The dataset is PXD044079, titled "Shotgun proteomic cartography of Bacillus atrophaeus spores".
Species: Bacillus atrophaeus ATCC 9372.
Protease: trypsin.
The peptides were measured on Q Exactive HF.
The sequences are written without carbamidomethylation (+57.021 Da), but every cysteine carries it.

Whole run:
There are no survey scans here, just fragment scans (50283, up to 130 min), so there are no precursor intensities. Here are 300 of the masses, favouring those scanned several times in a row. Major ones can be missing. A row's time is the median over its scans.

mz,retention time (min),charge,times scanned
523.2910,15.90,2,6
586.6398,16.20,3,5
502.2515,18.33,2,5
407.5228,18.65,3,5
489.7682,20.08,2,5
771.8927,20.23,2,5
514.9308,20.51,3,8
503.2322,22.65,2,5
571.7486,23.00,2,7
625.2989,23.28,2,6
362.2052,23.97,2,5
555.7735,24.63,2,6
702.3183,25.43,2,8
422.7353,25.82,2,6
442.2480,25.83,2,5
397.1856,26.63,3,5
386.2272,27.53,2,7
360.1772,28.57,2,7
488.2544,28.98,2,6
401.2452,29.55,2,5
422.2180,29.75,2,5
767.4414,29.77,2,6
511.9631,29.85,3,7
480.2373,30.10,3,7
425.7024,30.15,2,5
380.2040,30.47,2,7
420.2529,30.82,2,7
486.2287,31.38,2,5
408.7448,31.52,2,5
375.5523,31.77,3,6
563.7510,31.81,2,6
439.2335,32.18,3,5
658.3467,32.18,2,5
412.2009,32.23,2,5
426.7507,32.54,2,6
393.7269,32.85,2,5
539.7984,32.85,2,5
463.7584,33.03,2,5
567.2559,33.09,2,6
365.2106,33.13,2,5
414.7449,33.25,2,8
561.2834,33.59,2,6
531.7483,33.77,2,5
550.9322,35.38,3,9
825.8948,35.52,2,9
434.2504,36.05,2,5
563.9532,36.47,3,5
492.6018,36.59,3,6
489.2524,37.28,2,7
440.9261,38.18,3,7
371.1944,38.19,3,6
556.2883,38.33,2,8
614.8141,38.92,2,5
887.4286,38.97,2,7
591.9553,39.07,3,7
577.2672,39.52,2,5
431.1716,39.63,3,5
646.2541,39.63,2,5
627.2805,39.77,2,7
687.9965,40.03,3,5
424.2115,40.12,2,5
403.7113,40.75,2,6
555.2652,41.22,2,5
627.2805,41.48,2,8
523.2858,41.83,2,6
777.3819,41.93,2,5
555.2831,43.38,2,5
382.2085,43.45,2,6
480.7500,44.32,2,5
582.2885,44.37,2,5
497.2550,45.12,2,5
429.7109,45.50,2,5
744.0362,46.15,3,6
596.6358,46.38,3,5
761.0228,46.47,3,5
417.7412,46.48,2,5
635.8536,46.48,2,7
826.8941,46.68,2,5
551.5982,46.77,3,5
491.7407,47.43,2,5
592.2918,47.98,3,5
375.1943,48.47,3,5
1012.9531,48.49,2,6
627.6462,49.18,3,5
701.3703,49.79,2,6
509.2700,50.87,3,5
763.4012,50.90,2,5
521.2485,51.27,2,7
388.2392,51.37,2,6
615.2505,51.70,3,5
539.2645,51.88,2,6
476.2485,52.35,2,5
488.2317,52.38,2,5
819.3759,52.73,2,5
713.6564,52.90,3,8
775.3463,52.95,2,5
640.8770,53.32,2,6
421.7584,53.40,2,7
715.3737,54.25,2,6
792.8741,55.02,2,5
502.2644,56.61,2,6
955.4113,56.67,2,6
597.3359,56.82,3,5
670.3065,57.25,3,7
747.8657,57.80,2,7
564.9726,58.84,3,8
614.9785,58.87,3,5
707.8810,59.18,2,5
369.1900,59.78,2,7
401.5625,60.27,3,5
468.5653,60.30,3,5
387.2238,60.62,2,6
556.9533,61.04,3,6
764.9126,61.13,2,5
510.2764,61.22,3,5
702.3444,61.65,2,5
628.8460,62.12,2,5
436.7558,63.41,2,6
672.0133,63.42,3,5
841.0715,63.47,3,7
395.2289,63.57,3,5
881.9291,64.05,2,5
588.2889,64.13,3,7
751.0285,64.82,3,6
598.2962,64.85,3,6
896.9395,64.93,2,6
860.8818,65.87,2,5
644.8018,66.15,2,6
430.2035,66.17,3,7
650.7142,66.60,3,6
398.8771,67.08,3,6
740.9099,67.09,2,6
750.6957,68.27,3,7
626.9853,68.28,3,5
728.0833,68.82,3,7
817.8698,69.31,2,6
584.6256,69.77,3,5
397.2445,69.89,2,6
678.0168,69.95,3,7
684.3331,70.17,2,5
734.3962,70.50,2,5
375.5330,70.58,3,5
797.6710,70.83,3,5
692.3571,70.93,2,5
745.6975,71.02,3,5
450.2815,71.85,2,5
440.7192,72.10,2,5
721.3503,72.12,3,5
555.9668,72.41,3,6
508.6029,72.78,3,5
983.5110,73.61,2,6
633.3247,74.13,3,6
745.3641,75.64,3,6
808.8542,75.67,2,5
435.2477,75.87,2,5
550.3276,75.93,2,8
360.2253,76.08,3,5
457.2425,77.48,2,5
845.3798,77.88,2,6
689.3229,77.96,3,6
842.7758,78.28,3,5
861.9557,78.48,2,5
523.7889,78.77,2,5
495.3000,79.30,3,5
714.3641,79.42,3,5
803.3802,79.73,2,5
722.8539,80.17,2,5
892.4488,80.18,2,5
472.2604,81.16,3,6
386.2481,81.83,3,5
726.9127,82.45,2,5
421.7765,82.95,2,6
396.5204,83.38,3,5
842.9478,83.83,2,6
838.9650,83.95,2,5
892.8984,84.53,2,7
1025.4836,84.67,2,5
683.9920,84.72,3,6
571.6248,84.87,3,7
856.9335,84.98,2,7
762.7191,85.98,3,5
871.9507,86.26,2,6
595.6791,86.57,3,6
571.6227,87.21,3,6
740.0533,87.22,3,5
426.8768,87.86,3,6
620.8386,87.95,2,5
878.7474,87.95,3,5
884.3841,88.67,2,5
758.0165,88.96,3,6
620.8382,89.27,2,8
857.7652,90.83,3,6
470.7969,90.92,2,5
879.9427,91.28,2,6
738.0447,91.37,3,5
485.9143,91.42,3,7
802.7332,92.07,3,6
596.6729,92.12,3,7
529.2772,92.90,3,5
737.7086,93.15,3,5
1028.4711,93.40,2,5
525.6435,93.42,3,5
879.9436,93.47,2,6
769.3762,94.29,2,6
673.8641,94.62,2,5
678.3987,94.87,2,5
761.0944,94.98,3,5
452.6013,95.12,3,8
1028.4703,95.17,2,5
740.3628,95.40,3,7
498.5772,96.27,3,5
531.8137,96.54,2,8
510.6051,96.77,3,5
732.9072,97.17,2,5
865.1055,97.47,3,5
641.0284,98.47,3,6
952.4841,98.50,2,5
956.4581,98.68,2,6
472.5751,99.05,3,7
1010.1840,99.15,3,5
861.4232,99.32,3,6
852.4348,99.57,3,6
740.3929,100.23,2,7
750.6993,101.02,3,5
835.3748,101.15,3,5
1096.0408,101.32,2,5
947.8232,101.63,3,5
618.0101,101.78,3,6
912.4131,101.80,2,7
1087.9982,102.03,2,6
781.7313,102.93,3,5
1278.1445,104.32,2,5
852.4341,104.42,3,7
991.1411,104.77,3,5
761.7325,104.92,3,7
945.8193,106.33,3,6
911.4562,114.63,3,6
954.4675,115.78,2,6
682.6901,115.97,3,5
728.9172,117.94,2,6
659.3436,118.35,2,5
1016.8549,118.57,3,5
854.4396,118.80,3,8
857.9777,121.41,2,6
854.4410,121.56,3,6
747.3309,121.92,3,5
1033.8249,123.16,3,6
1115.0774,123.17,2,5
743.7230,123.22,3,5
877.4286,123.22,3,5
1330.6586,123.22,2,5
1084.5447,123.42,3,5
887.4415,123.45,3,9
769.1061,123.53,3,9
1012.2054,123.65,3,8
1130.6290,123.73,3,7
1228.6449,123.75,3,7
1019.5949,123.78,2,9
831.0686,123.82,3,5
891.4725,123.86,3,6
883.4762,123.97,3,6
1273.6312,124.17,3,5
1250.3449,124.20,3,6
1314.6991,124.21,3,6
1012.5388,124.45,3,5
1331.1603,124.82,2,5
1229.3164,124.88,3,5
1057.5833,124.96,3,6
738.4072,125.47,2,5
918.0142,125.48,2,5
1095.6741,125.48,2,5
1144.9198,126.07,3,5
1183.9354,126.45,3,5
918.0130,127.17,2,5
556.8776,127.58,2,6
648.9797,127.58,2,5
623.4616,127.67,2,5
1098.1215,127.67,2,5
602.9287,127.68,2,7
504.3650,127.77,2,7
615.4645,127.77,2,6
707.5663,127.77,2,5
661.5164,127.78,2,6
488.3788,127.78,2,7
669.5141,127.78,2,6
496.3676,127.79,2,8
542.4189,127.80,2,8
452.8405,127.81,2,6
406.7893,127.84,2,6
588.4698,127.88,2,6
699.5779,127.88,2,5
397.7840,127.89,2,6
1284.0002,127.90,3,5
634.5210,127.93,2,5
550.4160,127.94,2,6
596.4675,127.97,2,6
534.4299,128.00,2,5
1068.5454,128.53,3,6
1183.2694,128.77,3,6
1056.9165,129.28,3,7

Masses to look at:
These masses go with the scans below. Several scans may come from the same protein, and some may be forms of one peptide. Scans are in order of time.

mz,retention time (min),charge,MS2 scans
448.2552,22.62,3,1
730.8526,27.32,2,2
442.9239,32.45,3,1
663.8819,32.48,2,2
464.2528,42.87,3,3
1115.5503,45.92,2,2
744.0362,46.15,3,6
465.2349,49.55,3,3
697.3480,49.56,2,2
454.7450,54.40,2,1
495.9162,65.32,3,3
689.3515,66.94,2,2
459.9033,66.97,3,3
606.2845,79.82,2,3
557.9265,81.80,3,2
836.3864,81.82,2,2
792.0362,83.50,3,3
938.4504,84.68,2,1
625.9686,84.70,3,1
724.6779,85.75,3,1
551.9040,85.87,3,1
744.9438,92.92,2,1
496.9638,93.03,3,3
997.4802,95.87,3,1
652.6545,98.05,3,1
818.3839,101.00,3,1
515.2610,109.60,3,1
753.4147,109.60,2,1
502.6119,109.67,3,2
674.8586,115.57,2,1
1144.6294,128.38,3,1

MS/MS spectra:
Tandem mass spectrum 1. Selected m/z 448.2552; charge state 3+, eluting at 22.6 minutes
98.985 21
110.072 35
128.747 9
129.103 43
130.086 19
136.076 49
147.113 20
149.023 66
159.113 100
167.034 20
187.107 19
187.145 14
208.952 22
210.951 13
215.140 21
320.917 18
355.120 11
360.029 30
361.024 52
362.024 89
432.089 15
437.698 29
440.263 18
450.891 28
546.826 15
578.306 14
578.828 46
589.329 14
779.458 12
Peaks accounted for:
Imm-H	110.072
y1-H2O	129.103
y1-NH3	130.086
y1	147.113
a2	159.113
b2	187.107
y10-CH4SO 2+	546.826
y5	578.306
y10 2+	578.828
y7-CH4SO	779.458
Potential peptides:
  SVTLVHKGNIM[+15.9949]K (fairly confident, 90%)
Protein: Isocitrate dehydrogenase [NADP] (BATR1942_12350, A0ABM5M049)

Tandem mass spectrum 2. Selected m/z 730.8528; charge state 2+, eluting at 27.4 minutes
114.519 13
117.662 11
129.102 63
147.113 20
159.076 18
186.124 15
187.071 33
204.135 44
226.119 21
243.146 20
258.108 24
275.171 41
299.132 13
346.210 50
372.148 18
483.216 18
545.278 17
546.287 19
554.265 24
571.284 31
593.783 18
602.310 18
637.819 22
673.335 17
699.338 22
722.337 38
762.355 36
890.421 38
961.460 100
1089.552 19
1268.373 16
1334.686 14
Peaks accounted for:
y1-H2O	129.102
y1	147.113
a2	159.076
y2-H2O	186.124
b2	187.071
y2	204.135
internal-NK	243.146
b3	258.108
y3	275.171
y4	346.210
b4	372.148
b5-NH3	483.216
y11 2+	545.278
y6	546.287
b6-NH3	554.265
b6	571.284
y12-NH3 2+	593.783
y12 2+	602.310
y13 2+	637.819
y14 2+	673.335
b7	699.338
p-NH3 2+	722.337
y8	762.355
y9	890.421
y10	961.460
y11	1089.552
Potential peptides:
  DAANKAQSEAEAAGK (confident, 99%)
Protein: Isocitrate dehydrogenase [NADP] (BATR1942_12350, A0ABM5M049)

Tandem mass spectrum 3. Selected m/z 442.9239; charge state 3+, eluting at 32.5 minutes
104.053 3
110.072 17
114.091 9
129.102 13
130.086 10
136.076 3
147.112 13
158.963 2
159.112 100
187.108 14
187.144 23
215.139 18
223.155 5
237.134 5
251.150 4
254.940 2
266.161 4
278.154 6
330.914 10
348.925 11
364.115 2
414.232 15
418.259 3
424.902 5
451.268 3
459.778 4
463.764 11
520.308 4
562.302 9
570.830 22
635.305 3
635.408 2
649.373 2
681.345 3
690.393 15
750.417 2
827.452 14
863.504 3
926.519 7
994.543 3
Against scan 1, this peptide measures about 15.99 Da lighter. Recurring here: scan 1's b2 and y1. Shifted by that mass, divided by the ion's charge: scan 1's y5 to 562.302, y10 2+ to 570.830.
Peaks accounted for:
Imm-M	104.053
Imm-H	110.072
y1-H2O	129.102
y1-NH3	130.086
y1	147.112
a2	159.112
b2	187.108
internal-TL-CO	187.144
internal-TL	215.139
internal-VH	237.134
internal-HK	266.161
y2	278.154
y7 2+	414.232
internal-TLVH	451.268
y8 2+	463.764
y9 2+	520.308
y5	562.302
y10 2+	570.830
y6	690.393
y7	827.452
y8	926.519
Potential peptides:
  SVTLVHKGNIMK (confident, 99%)
Protein: Isocitrate dehydrogenase [NADP] (BATR1942_12350, A0ABM5M049)

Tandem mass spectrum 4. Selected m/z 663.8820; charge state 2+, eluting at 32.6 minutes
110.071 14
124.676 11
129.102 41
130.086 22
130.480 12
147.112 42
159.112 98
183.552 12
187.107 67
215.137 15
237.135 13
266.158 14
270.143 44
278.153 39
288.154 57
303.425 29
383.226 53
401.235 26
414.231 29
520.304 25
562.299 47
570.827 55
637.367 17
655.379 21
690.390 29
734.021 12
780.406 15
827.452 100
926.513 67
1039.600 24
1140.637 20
Same neutral mass as scan 3, at another charge and at about the same time. The peaks in common include scan 3's y2, y5, y6, y7, y7 2+, y8, y9 2+ and y10 2+.
Peaks accounted for:
Imm-H	110.071
y1-H2O	129.102
y1-NH3	130.086
y1	147.112
a2	159.112
b2	187.107
internal-TL	215.137
internal-VH	237.135
internal-HK	266.158
b3-H2O	270.143
y2	278.153
b3	288.154
b4-H2O	383.226
b4	401.235
y7 2+	414.231
y9 2+	520.304
y5	562.299
y10 2+	570.827
b6	637.367
y6	690.390
y7	827.452
y8	926.513
y9	1039.600
y10	1140.637
Potential peptides:
  SVTLVHKGNIMK (confident, 99%)
Protein: Isocitrate dehydrogenase [NADP] (BATR1942_12350, A0ABM5M049)

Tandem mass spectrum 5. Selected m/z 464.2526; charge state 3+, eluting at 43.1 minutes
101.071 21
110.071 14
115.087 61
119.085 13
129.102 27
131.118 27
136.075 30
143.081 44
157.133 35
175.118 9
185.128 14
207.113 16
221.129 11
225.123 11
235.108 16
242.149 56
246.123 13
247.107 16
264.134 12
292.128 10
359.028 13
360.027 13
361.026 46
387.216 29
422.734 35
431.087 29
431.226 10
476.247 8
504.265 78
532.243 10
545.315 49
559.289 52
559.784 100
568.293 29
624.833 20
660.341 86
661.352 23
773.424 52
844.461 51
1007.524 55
Peaks accounted for:
Imm-Q	101.071
a2	115.087
y1-H2O	129.102
Imm-Y	136.075
b2	143.081
internal-AI-CO	157.133
internal-AI	185.128
internal-YA-CO	207.113
internal-YA	235.108
internal-IQ	242.149
internal-QY-CO	264.134
internal-QY	292.128
y6 2+	387.216
y7 2+	422.734
internal-AIQY	476.247
y8 2+	504.265
y4	545.315
y9-H2O 2+	559.289
y9-NH3 2+	559.784
y9 2+	568.293
y10 2+	624.833
y5	660.341
y6	773.424
y7	844.461
y8	1007.524
Potential peptides:
  AAIQYAIDQNRK (confident, 99%)
Protein: Isocitrate dehydrogenase [NADP] (BATR1942_12350, A0ABM5M049)

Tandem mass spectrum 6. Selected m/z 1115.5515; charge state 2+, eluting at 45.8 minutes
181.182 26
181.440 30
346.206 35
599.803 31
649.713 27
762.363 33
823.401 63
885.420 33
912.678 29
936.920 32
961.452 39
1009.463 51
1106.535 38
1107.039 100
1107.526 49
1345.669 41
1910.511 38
Against scan 2, this peptide measures about 769.40 Da heavier. The peaks in common include that scan's y4, y8 and y10.
Peaks accounted for:
y4	346.206
y8	762.363
y17 2+	823.401
b8	885.420
y10	961.452
y20 2+	1009.463
p-H2O 2+	1106.535
p-NH3 2+	1107.039
y14	1345.669
Potential peptides:
  IVEQDGKDAANKAQSEAEAAGK (fairly confident, 90%)
Protein: Isocitrate dehydrogenase [NADP] (BATR1942_12350, A0ABM5M049)

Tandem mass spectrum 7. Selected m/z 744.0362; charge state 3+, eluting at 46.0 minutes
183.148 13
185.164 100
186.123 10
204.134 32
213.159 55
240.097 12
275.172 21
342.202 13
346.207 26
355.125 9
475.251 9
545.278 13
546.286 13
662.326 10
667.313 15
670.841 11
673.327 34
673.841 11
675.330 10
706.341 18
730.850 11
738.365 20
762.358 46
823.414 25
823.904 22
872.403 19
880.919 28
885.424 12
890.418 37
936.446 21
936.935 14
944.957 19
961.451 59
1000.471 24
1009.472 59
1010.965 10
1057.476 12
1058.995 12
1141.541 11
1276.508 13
The same neutral mass as scan 6, at another charge and at about the same time. Shared peaks include scan 6's b8, y4, y8, y10, y17 2+ and y20 2+.
Peaks accounted for:
a2	185.164
y2-H2O	186.123
y2	204.134
b2	213.159
y3	275.172
b3	342.202
y4	346.207
y5	475.251
y11 2+	545.278
y6	546.286
b13-NH3 2+	662.326
b13 2+	670.841
y14 2+	673.327
y7	675.330
y21 3+	706.341
y15 2+	730.850
p-NH3 3+	738.365
y8	762.358
y17 2+	823.414
y9-H2O	872.403
y18 2+	880.919
b8	885.424
y9	890.418
y19-NH3 2+	936.446
y19 2+	944.957
y10	961.451
y20-H2O 2+	1000.471
y20 2+	1009.472
y21 2+	1058.995
b11	1141.541
Potential peptides:
  IVEQDGKDAANKAQSEAEAAGK (confident, 99%)
Protein: Isocitrate dehydrogenase [NADP] (BATR1942_12350, A0ABM5M049)

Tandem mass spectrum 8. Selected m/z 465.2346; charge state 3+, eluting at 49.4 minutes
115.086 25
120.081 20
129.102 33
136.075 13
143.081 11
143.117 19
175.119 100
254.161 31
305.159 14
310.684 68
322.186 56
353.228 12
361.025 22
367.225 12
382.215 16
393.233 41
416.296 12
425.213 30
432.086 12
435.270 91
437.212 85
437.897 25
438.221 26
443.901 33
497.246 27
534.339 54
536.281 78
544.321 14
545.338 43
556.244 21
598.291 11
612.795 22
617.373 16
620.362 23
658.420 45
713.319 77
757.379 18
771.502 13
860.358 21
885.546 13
Peaks accounted for:
Imm-F	120.081
y1	175.119
b2	254.161
y2-NH3	305.159
y2	322.186
b3	382.215
y3	435.270
p-CH4SO 3+	443.901
b4	497.246
y4	534.339
b5	598.291
y5-CH4SO	617.373
b6	713.319
b7	860.358
Potential peptides:
  RPQDTDM[+15.9949]VIFR (confident, 99%)
Protein: Isocitrate dehydrogenase [NADP] (BATR1942_12350, A0ABM5M049)

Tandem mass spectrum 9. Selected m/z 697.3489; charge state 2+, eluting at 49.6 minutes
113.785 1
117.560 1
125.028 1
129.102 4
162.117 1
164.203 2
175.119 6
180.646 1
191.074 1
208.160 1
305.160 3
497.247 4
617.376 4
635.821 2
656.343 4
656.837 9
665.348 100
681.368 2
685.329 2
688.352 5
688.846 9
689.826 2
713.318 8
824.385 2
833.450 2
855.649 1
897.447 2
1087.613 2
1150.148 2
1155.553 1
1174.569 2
The same neutral mass as scan 8, at another charge and at about the same time. The peaks in common include scan 8's b4, b6 and y1.
Peaks accounted for:
y1	175.119
y2-NH3	305.160
b4	497.247
y5-CH4SO	617.376
p-CH4SO 2+	665.348
y5	681.368
a6	685.329
p-H2O 2+	688.352
b6	713.318
y7-CH4SO	833.450
y7	897.447
Potential peptides:
  RPQDTDM[+15.9949]VIFR (fairly confident, 90%)
Protein: Isocitrate dehydrogenase [NADP] (BATR1942_12350, A0ABM5M049)

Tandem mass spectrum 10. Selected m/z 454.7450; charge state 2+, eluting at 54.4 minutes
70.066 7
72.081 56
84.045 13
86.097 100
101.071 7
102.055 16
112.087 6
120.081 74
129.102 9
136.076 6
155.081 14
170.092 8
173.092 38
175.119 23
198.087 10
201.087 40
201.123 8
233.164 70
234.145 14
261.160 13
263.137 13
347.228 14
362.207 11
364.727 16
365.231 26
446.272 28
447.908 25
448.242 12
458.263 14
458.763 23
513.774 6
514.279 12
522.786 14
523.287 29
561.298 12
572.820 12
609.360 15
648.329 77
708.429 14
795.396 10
Peaks accounted for:
Imm-V	72.081
Imm-L/I	86.097
Imm-R-NH3	112.087
Imm-F	120.081
internal-AT-H2O	155.081
internal-AT	173.092
y1	175.119
a2	233.164
b2	261.160
y4	446.272
y5	561.298
y6	648.329
y7	795.396
Potential peptides:
  LFSDVATR (confident, 99%)
Protein: Large ribosomal subunit protein bL17 (rplQ, A0ABN3ZHH9)

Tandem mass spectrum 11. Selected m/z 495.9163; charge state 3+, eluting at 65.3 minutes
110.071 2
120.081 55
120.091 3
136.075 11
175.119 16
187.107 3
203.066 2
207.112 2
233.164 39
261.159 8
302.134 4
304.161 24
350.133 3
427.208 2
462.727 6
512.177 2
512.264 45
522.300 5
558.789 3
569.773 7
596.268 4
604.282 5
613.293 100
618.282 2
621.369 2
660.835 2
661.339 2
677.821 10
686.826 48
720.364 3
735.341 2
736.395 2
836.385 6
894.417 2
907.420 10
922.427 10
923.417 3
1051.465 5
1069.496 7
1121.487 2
Peaks accounted for:
Imm-F	120.081
Imm-Y	136.075
y1	175.119
internal-SD	203.066
a2	233.164
b2	261.159
internal-SDV	302.134
y2	304.161
internal-FSD	350.133
y6 2+	427.208
y7 2+	462.727
y8 2+	512.264
y9 2+	569.773
y4	596.268
y10-H2O 2+	604.282
y10 2+	613.293
y11-H2O 2+	677.821
y11 2+	686.826
y5-NH3	735.341
y6-NH3	836.385
y7-NH3	907.420
Potential peptides:
  LFSDVATRYEER (confident, 99%)
Protein: Large ribosomal subunit protein bL17 (rplQ, A0ABN3ZHH9)

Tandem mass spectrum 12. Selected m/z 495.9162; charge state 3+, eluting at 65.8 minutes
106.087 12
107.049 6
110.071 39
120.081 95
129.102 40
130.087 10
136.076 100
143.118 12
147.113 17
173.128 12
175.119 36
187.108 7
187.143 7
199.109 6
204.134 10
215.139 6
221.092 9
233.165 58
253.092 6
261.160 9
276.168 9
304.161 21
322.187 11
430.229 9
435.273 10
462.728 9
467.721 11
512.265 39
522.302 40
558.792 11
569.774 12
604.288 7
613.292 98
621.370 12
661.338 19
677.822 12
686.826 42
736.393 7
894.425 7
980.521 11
The same precursor as scan 11 and at about the same time. Recurring here: that scan's b2, y1, y2, y7 2+, y8 2+, y9 2+, y10 2+ and y11 2+.
Peaks accounted for:
Imm-F	120.081
Imm-Y	136.076
y1	175.119
a2	233.165
b2	261.160
y2	304.161
y7 2+	462.728
y8 2+	512.265
y9 2+	569.774
y10-H2O 2+	604.288
y10 2+	613.292
y11-H2O 2+	677.822
y11 2+	686.826
Potential peptides:
  LFSDVATRYEER (confident, 99%)
Protein: Large ribosomal subunit protein bL17 (rplQ, A0ABN3ZHH9)

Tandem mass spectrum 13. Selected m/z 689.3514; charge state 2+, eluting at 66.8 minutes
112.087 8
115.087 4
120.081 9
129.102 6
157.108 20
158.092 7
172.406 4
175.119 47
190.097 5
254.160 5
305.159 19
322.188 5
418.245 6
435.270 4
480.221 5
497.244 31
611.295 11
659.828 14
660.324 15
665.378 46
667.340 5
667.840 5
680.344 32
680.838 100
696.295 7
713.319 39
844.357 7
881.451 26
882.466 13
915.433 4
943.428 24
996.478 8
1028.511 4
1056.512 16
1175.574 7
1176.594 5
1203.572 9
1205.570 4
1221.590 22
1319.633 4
Compared with scan 8, this peptide measures about 15.99 Da lighter. Shared peaks include scan 8's b2, b4, b6, y1, y2 and y3. Shifted by that mass: that scan's b7 to 844.357.
Peaks accounted for:
Imm-R-NH3	112.087
Imm-F	120.081
y1-H2O	157.108
y1-NH3	158.092
y1	175.119
b2	254.160
y2-NH3	305.159
y2	322.188
y3-NH3	418.245
y3	435.270
b4-NH3	480.221
b4	497.244
y10 2+	611.295
y5	665.378
p-H2O 2+	680.344
p-NH3 2+	680.838
b6-NH3	696.295
b6	713.319
b7	844.357
y7	881.451
a8	915.433
b8	943.428
y8	996.478
a9	1028.511
b9	1056.512
b10	1203.572
y10	1221.590
Potential peptides:
  RPQDTDMVIFR (confident, 99%)
Protein: Isocitrate dehydrogenase [NADP] (BATR1942_12350, A0ABM5M049)

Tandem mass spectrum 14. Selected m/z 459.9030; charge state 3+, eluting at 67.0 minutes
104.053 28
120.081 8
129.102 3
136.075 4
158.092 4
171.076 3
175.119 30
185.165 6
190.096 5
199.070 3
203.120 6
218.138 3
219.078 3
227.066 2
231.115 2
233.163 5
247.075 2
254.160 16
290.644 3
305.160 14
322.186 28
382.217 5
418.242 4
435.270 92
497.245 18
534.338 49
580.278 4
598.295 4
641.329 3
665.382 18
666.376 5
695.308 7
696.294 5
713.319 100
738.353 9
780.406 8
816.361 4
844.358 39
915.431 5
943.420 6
Same neutral mass as scan 13, in a different charge state and at about the same time. Recurring here: scan 13's b4, b6, b7, b8, y1, y2, y3 and y5.
Peaks accounted for:
Imm-M	104.053
Imm-F	120.081
y1-NH3	158.092
y1	175.119
internal-MV-CO	203.120
y3 2+	218.138
internal-DM-CO	219.078
internal-MV	231.115
internal-DM	247.075
b2	254.160
b5-H2O 2+	290.644
y2-NH3	305.160
y2	322.186
b3	382.217
y3-NH3	418.242
y3	435.270
b4	497.245
y4	534.338
b5-H2O	580.278
b5	598.295
y5	665.382
b6-H2O	695.308
b6-NH3	696.294
b6	713.319
y6	780.406
a7	816.361
b7	844.358
a8	915.431
b8	943.420
Potential peptides:
  RPQDTDMVIFR (confident, 99%)
Protein: Isocitrate dehydrogenase [NADP] (BATR1942_12350, A0ABM5M049)

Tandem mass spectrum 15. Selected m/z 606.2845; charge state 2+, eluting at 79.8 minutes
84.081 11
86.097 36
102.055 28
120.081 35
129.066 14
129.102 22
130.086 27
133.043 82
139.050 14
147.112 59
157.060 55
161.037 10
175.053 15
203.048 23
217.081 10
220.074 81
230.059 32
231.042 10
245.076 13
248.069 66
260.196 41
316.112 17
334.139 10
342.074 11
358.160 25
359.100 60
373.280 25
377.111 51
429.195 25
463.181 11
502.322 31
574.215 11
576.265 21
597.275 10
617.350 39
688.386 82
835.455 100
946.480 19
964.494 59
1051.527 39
Peaks accounted for:
Imm-K-NH3	84.081
Imm-L/I	86.097
Imm-E	102.055
Imm-F	120.081
y1-H2O	129.102
y1-NH3	130.086
a1	133.043
y1	147.112
internal-SE	217.081
a2	220.074
b2-H2O	230.059
internal-DE	245.076
b2	248.069
y2	260.196
internal-ADE	316.112
internal-FAD	334.139
internal-DEL	358.160
b3-H2O	359.100
y3	373.280
b3	377.111
internal-ADEL	429.195
internal-EFAD	463.181
y4	502.322
p-H2O 2+	597.275
y5	617.350
y6	688.386
y7	835.455
y8-H2O	946.480
y8	964.494
y9	1051.527
Potential peptides:
  CSEFADELIK (confident, 99%)
Protein: Isocitrate dehydrogenase [NADP] (BATR1942_12350, A0ABM5M049)

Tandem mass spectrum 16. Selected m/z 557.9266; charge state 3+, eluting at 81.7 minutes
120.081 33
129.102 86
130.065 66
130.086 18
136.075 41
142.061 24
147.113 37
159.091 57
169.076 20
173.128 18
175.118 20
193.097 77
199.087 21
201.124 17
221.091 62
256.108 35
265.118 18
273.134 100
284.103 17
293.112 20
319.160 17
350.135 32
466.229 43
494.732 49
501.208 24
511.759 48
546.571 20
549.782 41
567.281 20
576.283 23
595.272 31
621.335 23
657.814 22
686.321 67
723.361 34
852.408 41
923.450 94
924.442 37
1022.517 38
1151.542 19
Peaks accounted for:
Imm-F	120.081
y1-H2O	129.102
y1-NH3	130.086
Imm-Y	136.075
y1	147.113
Imm-W	159.091
internal-GY-CO	193.097
internal-GY	221.091
internal-YE-CO	265.118
a2	273.134
b2-NH3	284.103
internal-YE	293.112
y3	319.160
internal-GYE	350.135
y4	466.229
y9 2+	511.759
y10-H2O 2+	567.281
y10 2+	576.283
y5	595.272
y11 2+	657.814
y12 2+	686.321
y6	723.361
y7	852.408
y8	923.450
y9	1022.517
y10	1151.542
Potential peptides:
  NWGYEVAEKEFGDK (confident, 99%)
Protein: Isocitrate dehydrogenase [NADP] (BATR1942_12350, A0ABM5M049)

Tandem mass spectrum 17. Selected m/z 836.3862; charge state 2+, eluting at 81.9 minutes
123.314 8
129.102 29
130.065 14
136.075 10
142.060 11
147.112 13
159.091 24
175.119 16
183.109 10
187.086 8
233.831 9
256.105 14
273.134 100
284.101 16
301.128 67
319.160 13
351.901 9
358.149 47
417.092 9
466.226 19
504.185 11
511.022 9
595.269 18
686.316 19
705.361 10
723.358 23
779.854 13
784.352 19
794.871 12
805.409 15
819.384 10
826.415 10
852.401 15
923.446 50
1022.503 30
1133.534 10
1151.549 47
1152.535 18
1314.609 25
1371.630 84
The same neutral mass as scan 16, in a different charge state and at about the same time. The peaks in common include that scan's y4, y5, y6, y7, y8, y9, y10 and y12 2+.
Peaks accounted for:
y1-H2O	129.102
Imm-Y	136.075
y1	147.112
Imm-W	159.091
a2	273.134
b2-NH3	284.101
b2	301.128
y3	319.160
b3	358.149
y4	466.226
b4-NH3	504.185
y5	595.269
y12 2+	686.316
y6-H2O	705.361
y6	723.358
y7	852.401
y8	923.446
y9	1022.503
y10-H2O	1133.534
y10	1151.549
y11	1314.609
y12	1371.630
Potential peptides:
  NWGYEVAEKEFGDK (confident, 99%)
Protein: Isocitrate dehydrogenase [NADP] (BATR1942_12350, A0ABM5M049)

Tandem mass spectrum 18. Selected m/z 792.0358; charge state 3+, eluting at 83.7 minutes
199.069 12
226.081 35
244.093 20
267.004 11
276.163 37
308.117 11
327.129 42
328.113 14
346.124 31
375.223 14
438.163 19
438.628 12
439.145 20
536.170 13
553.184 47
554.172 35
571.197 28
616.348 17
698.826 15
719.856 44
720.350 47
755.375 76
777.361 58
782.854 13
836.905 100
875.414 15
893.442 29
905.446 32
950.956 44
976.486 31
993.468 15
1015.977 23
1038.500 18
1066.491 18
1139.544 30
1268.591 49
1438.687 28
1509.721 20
Peaks accounted for:
b2-H2O	226.081
b2	244.093
b3-H2O	327.129
b3-NH3	328.113
internal-TED	346.124
y3	375.223
b5-H2O	571.197
y13 2+	719.856
y6	720.350
y14 2+	755.375
y7	777.361
y15 2+	836.905
y16 2+	893.442
y8	905.446
y17 2+	950.956
y9	976.486
y10	1139.544
y11	1268.591
y13	1438.687
y14	1509.721
Potential peptides:
  ENTEDIYAGIEYAKGSEEVEK (confident, 99%)
Protein: Isocitrate dehydrogenase [NADP] (BATR1942_12350, A0ABM5M049)

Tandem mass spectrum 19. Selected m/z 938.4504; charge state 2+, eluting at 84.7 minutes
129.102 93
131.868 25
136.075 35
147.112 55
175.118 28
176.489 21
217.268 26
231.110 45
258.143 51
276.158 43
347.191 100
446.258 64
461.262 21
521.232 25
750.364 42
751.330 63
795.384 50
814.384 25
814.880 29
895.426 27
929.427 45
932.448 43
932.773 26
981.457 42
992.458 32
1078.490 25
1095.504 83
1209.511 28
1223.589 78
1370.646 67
Peaks accounted for:
y1-H2O	129.102
Imm-Y	136.075
y1	147.112
b2-H2O	231.110
y2-H2O	258.143
y3	347.191
y4	446.258
y7	795.384
y14 2+	814.384
y14 2+ M+1	814.880
b8	895.426
y8	981.457
y9	1095.504
y10	1223.589
Potential peptides:
  FTEGAFKNWGYEVAEK (confident, 99%)
Protein: Isocitrate dehydrogenase [NADP] (BATR1942_12350, A0ABM5M049)

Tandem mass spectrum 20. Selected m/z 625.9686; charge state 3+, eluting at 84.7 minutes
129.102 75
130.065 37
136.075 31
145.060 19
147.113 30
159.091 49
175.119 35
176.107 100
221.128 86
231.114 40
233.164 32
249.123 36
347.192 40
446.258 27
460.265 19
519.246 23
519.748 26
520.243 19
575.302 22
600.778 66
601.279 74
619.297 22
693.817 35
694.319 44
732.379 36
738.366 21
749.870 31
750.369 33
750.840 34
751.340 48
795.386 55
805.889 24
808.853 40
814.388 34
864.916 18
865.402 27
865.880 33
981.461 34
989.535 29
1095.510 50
Same neutral mass as scan 19, at another charge and at about the same time. The peaks in common include that scan's y1, y3, y4, y7, y8, y9 and y14 2+.
Peaks accounted for:
y1-H2O	129.102
Imm-Y	136.075
y1	147.113
Imm-W	159.091
a2	221.128
b2-H2O	231.114
b2	249.123
y3	347.192
y4	446.258
y5	575.302
y6	738.366
y13 2+	749.870
y13 2+ M+1	750.369
y7	795.386
y14 2+	814.388
y15 2+	864.916
b15 2+	865.402
y8	981.461
y9	1095.510
Potential peptides:
  FTEGAFKNWGYEVAEK (confident, 99%)
Protein: Isocitrate dehydrogenase [NADP] (BATR1942_12350, A0ABM5M049)

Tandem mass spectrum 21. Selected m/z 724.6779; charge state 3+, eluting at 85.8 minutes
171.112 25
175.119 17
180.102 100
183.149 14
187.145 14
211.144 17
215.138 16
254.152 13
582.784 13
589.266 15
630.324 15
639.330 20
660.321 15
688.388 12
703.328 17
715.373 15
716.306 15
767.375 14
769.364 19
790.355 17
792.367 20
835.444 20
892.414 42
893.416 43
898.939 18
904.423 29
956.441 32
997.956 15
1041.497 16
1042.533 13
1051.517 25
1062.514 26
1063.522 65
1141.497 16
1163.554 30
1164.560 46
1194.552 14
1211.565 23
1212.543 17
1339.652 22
Compared with scan 15, this peptide measures about 960.46 Da heavier. Shared peaks include scan 15's y6, y7 and y9.
Peaks accounted for:
y3 2+	187.145
y6	688.388
y7	835.444
y16 2+	898.939
y17 2+	956.441
y9	1051.517
y10-NH3	1194.552
y10	1211.565
y11	1339.652
Potential peptides:
  LM[+15.9949]DGATEVKCSEFADELIK (fairly confident, 90%)
Protein: Isocitrate dehydrogenase [NADP] (BATR1942_12350, A0ABM5M049)

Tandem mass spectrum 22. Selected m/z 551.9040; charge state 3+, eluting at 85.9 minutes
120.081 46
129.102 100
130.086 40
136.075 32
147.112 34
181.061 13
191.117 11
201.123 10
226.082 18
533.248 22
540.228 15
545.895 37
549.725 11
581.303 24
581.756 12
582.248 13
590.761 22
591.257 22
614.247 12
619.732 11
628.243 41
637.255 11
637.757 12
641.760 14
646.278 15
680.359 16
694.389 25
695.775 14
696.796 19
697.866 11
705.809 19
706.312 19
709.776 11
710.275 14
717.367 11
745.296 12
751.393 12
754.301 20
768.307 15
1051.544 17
Peaks accounted for:
y1-H2O	129.102
y1-NH3	130.086
Imm-Y	136.075
y1	147.112
y2-NH3	201.123
b2-H2O	226.082
p-H2O 3+	545.895
y10-H2O 2+	581.756
y10-NH3 2+	582.248
y10 2+	590.761
y10 2+ M+1	591.257
y11-H2O 2+	646.278
y6	680.359
y12-H2O 2+	696.796
y12 2+	705.809
y12 2+ M+1	706.312
y7	751.393
Potential peptides:
  ENTEDIYAGIEYAK, carrying a calcium ion in place of two protons (+37.947 Da) at an undetermined site (tentative, 40%)
Protein: Isocitrate dehydrogenase [NADP] (BATR1942_12350, A0ABM5M049), if the peptide is right

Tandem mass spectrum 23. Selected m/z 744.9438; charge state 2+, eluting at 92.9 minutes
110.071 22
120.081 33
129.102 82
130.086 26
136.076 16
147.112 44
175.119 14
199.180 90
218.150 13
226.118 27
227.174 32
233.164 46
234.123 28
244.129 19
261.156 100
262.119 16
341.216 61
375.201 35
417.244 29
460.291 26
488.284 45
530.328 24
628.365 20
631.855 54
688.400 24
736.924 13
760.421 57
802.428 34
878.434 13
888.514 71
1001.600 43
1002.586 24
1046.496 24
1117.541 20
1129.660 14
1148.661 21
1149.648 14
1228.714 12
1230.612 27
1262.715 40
Peaks accounted for:
Imm-F	120.081
y1-H2O	129.102
y1-NH3	130.086
y1	147.112
a2	199.180
b2	227.174
internal-NF-CO	234.123
y2-NH3	244.129
y2	261.156
internal-NF	262.119
b3	341.216
internal-INF	375.201
y4	417.244
a4	460.291
b4	488.284
y5	530.328
y11 2+	631.855
y12 2+	688.400
y7	760.421
y8	888.514
y9	1001.600
b10	1129.660
y10	1148.661
b11	1228.714
y11	1262.715
Potential peptides:
  LINFLKTELGVNK (confident, 99%)
Protein: Isocitrate dehydrogenase [NADP] (BATR1942_12350, A0ABM5M049)

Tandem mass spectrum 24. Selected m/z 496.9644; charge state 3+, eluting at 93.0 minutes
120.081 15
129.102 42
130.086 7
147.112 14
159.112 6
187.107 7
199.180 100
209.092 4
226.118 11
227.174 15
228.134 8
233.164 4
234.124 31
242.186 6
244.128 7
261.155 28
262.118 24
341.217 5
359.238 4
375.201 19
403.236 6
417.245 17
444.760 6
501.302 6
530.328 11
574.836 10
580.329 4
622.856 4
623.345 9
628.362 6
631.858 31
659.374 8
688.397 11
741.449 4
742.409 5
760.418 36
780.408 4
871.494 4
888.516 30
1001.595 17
Same neutral mass as scan 23, in a different charge state and at about the same time. Recurring here: that scan's y2, y4, y5, y7, y8, y9, y11 2+ and y12 2+.
Peaks accounted for:
Imm-F	120.081
y1-H2O	129.102
y1-NH3	130.086
y1	147.112
a2	199.180
b2	227.174
internal-IN	228.134
internal-NF-CO	234.124
internal-LK	242.186
y2-NH3	244.128
y2	261.155
internal-NF	262.118
b3	341.217
internal-INF	375.201
y4	417.245
y8 2+	444.760
y9 2+	501.302
y5	530.328
y10 2+	574.836
y11-H2O 2+	622.856
y11-NH3 2+	623.345
y11 2+	631.858
y6	659.374
y12 2+	688.397
y7-H2O	742.409
y7	760.418
y8-NH3	871.494
y8	888.516
y9	1001.595
Potential peptides:
  LINFLKTELGVNK (confident, 99%)
Protein: Isocitrate dehydrogenase [NADP] (BATR1942_12350, A0ABM5M049)

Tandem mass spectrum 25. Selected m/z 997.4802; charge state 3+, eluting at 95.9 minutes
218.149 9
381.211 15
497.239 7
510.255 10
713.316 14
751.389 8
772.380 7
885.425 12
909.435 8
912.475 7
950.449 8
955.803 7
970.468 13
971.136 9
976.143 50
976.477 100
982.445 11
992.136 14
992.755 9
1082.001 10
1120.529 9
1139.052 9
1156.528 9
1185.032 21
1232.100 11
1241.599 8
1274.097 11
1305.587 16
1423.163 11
Peaks accounted for:
y2	218.149
y3	381.211
b4	497.239
y4	510.255
b6	713.316
y7	751.389
p-CH4SO 3+	976.143
p-CH4SO 3+ M+1	976.477
b16 2+	982.445
b18 2+	1120.529
b21-H2O 2+	1232.100
b22 2+	1305.587
Potential peptides:
  RPQDTDM[+15.9949]VIFRENTEDIYAGIEYAK (fairly confident, 90%)
Protein: Isocitrate dehydrogenase [NADP] (BATR1942_12350, A0ABM5M049)

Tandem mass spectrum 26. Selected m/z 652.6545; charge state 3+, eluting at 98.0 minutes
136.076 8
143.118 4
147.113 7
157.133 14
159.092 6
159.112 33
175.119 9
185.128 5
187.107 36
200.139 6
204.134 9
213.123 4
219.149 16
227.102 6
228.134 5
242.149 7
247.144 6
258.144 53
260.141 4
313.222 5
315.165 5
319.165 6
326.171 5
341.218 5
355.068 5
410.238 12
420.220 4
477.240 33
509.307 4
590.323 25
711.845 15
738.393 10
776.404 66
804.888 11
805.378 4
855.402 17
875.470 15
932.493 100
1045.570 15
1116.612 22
Peaks accounted for:
Imm-Y	136.076
y1	147.113
Imm-W	159.092
y2-NH3	187.107
y2	204.134
a2	219.149
b2	247.144
y3	319.165
y12 2+	711.845
y13 2+	804.888
y14 2+	855.402
Potential peptides:
  VFTWAEYDRIVEQDGK (fairly confident, 90%)
Protein: Isocitrate dehydrogenase [NADP] (BATR1942_12350, A0ABM5M049)
Further peaks fit a co-eluting peptide: SVAIGVWIGTGSR/2 at m/z 651.86, with y1 175.119, b3 258.144, y4 420.220, y5 477.240, y6 590.323, y7 776.404, y8 875.470, y9 932.493, y11 1116.612

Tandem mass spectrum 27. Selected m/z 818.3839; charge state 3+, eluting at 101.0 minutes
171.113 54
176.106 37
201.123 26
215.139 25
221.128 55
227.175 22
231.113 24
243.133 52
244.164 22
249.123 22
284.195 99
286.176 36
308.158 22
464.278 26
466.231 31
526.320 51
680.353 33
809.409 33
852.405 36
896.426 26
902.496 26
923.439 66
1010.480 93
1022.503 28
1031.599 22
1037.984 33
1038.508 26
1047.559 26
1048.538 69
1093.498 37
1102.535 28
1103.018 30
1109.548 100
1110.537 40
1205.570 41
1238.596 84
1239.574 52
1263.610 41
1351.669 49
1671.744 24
Peaks accounted for:
a2	221.128
b2-H2O	231.113
b2	249.123
y4	466.231
y7	852.405
b8	896.426
y8	923.439
y9	1022.503
y18 2+	1038.508
y19 2+	1103.018
Potential peptides:
  FTEGAFKN[+0.9840]WGYEVAEKEFGDK (tentative, 50%)
  FTEGAFKNWGYEVAEKEFGDK with an M+1 precursor (doubtful, 30%)
The extra dalton could be deamidation or an isotope peak.
Protein: Isocitrate dehydrogenase [NADP] (BATR1942_12350, A0ABM5M049), if the peptide is right

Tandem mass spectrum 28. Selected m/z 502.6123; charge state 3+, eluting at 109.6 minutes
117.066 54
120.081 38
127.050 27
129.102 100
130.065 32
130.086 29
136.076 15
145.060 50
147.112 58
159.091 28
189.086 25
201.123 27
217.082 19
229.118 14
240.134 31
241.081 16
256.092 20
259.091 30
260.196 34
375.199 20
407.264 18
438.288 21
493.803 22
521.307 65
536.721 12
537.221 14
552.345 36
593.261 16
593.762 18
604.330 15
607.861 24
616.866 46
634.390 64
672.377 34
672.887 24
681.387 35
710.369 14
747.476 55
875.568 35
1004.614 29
Peaks accounted for:
a2	117.066
Imm-F	120.081
b2-H2O	127.050
y1-H2O	129.102
y1-NH3	130.086
b2	145.060
y1	147.112
internal-SE-CO	189.086
internal-EV-CO	201.123
internal-SE	217.082
internal-EV	229.118
internal-EE-H2O	241.081
b3-H2O	256.092
internal-EE	259.091
y2	260.196
internal-INF	375.199
y3	407.264
y7 2+	438.288
y8-H2O 2+	493.803
y4	521.307
y9 2+	552.345
y10-H2O 2+	607.861
y10 2+	616.866
y5	634.390
y11-H2O 2+	672.377
y11 2+	681.387
y6	747.476
y7	875.568
y8	1004.614
Potential peptides:
  GSEEVEKLINFLK (confident, 99%)
Protein: Isocitrate dehydrogenase [NADP] (BATR1942_12350, A0ABM5M049)

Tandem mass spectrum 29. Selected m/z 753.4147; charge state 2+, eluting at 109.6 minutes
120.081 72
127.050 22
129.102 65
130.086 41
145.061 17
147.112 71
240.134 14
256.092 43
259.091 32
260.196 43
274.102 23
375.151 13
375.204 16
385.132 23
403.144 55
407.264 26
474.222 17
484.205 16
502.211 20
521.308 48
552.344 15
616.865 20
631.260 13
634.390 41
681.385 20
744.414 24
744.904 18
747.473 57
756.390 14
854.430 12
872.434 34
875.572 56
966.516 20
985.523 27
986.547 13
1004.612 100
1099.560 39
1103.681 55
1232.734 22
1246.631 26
The same neutral mass as scan 28, at another charge and at about the same time. Recurring here: scan 28's y4, y5, y6, y7, y8, y9 2+, y10 2+ and y11 2+.
Peaks accounted for:
Imm-F	120.081
b2-H2O	127.050
y1-H2O	129.102
y1-NH3	130.086
b2	145.061
y1	147.112
b3-H2O	256.092
internal-EE	259.091
y2	260.196
b3	274.102
a4	375.151
internal-INF	375.204
b4-H2O	385.132
b4	403.144
y3	407.264
b5-H2O	484.205
b5	502.211
y4	521.308
y9 2+	552.344
y10 2+	616.865
b6	631.260
y5	634.390
y11 2+	681.385
p-H2O 2+	744.414
p-NH3 2+	744.904
y6	747.473
b8-H2O	854.430
b8	872.434
y7	875.572
b9	985.523
y8	1004.612
b10	1099.560
y9	1103.681
b11	1246.631
Potential peptides:
  GSEEVEKLINFLK (confident, 99%)
Protein: Isocitrate dehydrogenase [NADP] (BATR1942_12350, A0ABM5M049)

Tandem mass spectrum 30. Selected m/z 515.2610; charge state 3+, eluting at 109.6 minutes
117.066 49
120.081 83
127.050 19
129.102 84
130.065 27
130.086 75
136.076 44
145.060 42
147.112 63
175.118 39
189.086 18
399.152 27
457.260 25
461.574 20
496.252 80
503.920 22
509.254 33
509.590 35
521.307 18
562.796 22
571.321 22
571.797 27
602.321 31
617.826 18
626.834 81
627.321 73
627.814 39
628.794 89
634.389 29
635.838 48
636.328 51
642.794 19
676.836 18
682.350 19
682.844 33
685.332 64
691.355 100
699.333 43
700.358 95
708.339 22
Compared with scan 28, the neutral mass is about 37.95 Da heavier. The peaks in common include that scan's b2, y1, y4 and y5. Moved by the same mass, divided by the ion's charge: that scan's y9 2+ to 571.321, y10 2+ to 635.838, y11 2+ to 700.358.
Peaks accounted for:
a2	117.066
Imm-F	120.081
b2-H2O	127.050
y1-H2O	129.102
y1-NH3	130.086
b2	145.060
y1	147.112
b7 2+	399.152
y12 3+	496.252
p-H2O 3+	509.254
p-H2O 3+ M+1	509.590
y4	521.307
y9 2+	571.321
y10-H2O 2+	626.834
y10-NH3 2+	627.321
y5	634.389
y10 2+	635.838
b11 2+	642.794
y11-H2O 2+	691.355
b12 2+	699.333
y11 2+	700.358
Potential peptides:
  GSEEVEKLINFLK with a calcium ion in place of two protons (+37.947 Da); the site is not settled (fairly confident, 90%)
Protein: Isocitrate dehydrogenase [NADP] (BATR1942_12350, A0ABM5M049)

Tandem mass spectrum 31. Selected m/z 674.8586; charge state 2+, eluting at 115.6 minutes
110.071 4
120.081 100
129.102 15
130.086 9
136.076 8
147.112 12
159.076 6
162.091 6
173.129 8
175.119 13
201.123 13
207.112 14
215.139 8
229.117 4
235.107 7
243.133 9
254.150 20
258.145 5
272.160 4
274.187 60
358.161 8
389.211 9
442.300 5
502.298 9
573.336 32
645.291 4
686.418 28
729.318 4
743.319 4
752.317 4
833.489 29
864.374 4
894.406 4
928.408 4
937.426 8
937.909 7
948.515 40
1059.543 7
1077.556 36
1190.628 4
Peaks accounted for:
Imm-F	120.081
b2	159.076
internal-SI-CO	173.129
y1	175.119
internal-SI	201.123
internal-IE-CO	215.139
internal-LD	229.117
internal-IE	243.133
b3-H2O	254.150
b3	272.160
y2	274.187
internal-IED	358.161
y3	389.211
y4	502.298
y5	573.336
b6-H2O	645.291
y6	686.418
y7	833.489
y8	948.515
y9-H2O	1059.543
y9	1077.556
Potential peptides:
  ASIEDFLALDVR (confident, 99%)
Protein: Molecular chaperone (BATR1942_08190, A0ABM5LX83)

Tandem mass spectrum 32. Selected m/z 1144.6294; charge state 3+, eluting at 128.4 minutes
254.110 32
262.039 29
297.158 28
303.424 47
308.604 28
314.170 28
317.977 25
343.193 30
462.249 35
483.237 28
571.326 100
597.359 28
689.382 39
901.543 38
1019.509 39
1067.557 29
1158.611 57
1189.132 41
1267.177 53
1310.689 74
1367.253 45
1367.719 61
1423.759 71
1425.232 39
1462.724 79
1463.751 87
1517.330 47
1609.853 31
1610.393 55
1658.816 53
Peaks accounted for:
y4	462.249
internal-PSSVLL	597.359
y6	689.382
y8	901.543
y18 2+	1019.509
y19-NH3 2+	1067.557
y11	1158.611
y21 2+	1189.132
y23 2+	1267.177
y24 2+	1310.689
y25 2+	1367.253
y26 2+	1423.759
y15	1658.816
Potential peptides:
  VNPSSVLLSGVLLLEHLGWQEAADLVVQSVEK with an M+2 precursor (fairly confident, 85%)
Protein: Isocitrate dehydrogenase [NADP] (BATR1942_12350, A0ABM5M049)

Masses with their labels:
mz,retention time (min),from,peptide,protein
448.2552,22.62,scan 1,SVTLVHKGNIM[+15.9949]K,Isocitrate dehydrogenase [NADP] (A0ABM5M049)
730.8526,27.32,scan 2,DAANKAQSEAEAAGK,Isocitrate dehydrogenase [NADP] (A0ABM5M049)
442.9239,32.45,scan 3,SVTLVHKGNIMK,Isocitrate dehydrogenase [NADP] (A0ABM5M049)
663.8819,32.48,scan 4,SVTLVHKGNIMK,Isocitrate dehydrogenase [NADP] (A0ABM5M049)
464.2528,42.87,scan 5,AAIQYAIDQNRK,Isocitrate dehydrogenase [NADP] (A0ABM5M049)
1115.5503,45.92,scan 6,IVEQDGKDAANKAQSEAEAAGK,Isocitrate dehydrogenase [NADP] (A0ABM5M049)
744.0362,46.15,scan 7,IVEQDGKDAANKAQSEAEAAGK,Isocitrate dehydrogenase [NADP] (A0ABM5M049)
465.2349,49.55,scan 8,RPQDTDM[+15.9949]VIFR,Isocitrate dehydrogenase [NADP] (A0ABM5M049)
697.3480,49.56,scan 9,RPQDTDM[+15.9949]VIFR,Isocitrate dehydrogenase [NADP] (A0ABM5M049)
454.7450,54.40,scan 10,LFSDVATR,rplQ
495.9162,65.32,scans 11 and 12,LFSDVATRYEER,rplQ
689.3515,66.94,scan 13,RPQDTDMVIFR,Isocitrate dehydrogenase [NADP] (A0ABM5M049)
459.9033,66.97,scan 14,RPQDTDMVIFR,Isocitrate dehydrogenase [NADP] (A0ABM5M049)
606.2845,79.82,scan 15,CSEFADELIK,Isocitrate dehydrogenase [NADP] (A0ABM5M049)
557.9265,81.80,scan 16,NWGYEVAEKEFGDK,Isocitrate dehydrogenase [NADP] (A0ABM5M049)
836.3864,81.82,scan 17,NWGYEVAEKEFGDK,Isocitrate dehydrogenase [NADP] (A0ABM5M049)
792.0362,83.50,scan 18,ENTEDIYAGIEYAKGSEEVEK,Isocitrate dehydrogenase [NADP] (A0ABM5M049)
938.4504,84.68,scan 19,FTEGAFKNWGYEVAEK,Isocitrate dehydrogenase [NADP] (A0ABM5M049)
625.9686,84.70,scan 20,FTEGAFKNWGYEVAEK,Isocitrate dehydrogenase [NADP] (A0ABM5M049)
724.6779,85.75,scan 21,LM[+15.9949]DGATEVKCSEFADELIK,Isocitrate dehydrogenase [NADP] (A0ABM5M049)
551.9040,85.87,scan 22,"ENTEDIYAGIEYAK and a calcium ion in place of two protons (+37.947 Da), position not fixed by the fragments (only a guess)","Isocitrate dehydrogenase [NADP] (A0ABM5M049), if the peptide is right"
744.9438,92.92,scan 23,LINFLKTELGVNK,Isocitrate dehydrogenase [NADP] (A0ABM5M049)
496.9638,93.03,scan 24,LINFLKTELGVNK,Isocitrate dehydrogenase [NADP] (A0ABM5M049)
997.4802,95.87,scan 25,RPQDTDM[+15.9949]VIFRENTEDIYAGIEYAK,Isocitrate dehydrogenase [NADP] (A0ABM5M049)
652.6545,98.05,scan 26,VFTWAEYDRIVEQDGK,Isocitrate dehydrogenase [NADP] (A0ABM5M049)
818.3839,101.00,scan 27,FTEGAFKN[+0.9840]WGYEVAEKEFGDK (only a guess),"Isocitrate dehydrogenase [NADP] (A0ABM5M049), if the peptide is right"
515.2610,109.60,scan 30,"GSEEVEKLINFLK and a calcium ion in place of two protons (+37.947 Da), position not fixed by the fragments",Isocitrate dehydrogenase [NADP] (A0ABM5M049)
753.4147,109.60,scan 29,GSEEVEKLINFLK,Isocitrate dehydrogenase [NADP] (A0ABM5M049)
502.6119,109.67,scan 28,GSEEVEKLINFLK,Isocitrate dehydrogenase [NADP] (A0ABM5M049)
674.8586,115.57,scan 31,ASIEDFLALDVR,Molecular chaperone (A0ABM5LX83)
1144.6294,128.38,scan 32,VNPSSVLLSGVLLLEHLGWQEAADLVVQSVEK with an M+2 precursor,Isocitrate dehydrogenase [NADP] (A0ABM5M049)

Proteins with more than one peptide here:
- Scans 1, 2, 3, 4, 5, 6, 7, 8, 9, 13, 14, 15, 16, 17, 18, 19, 20, 21, 23, 24, 25, 26, 28, 29, 30 and 32: 15 peptides of Isocitrate dehydrogenase [NADP] (BATR1942_12350, A0ABM5M049). These scans cover residues 134-178, 203-278, 357-388 and 402-420 of its 423 residues. Scans 22 and 27 may belong here too.
- Scans 10, 11 and 12: 2 peptides of Large ribosomal subunit protein bL17 (rplQ, A0ABN3ZHH9). These scans cover residues 83-94 of its 120 residues.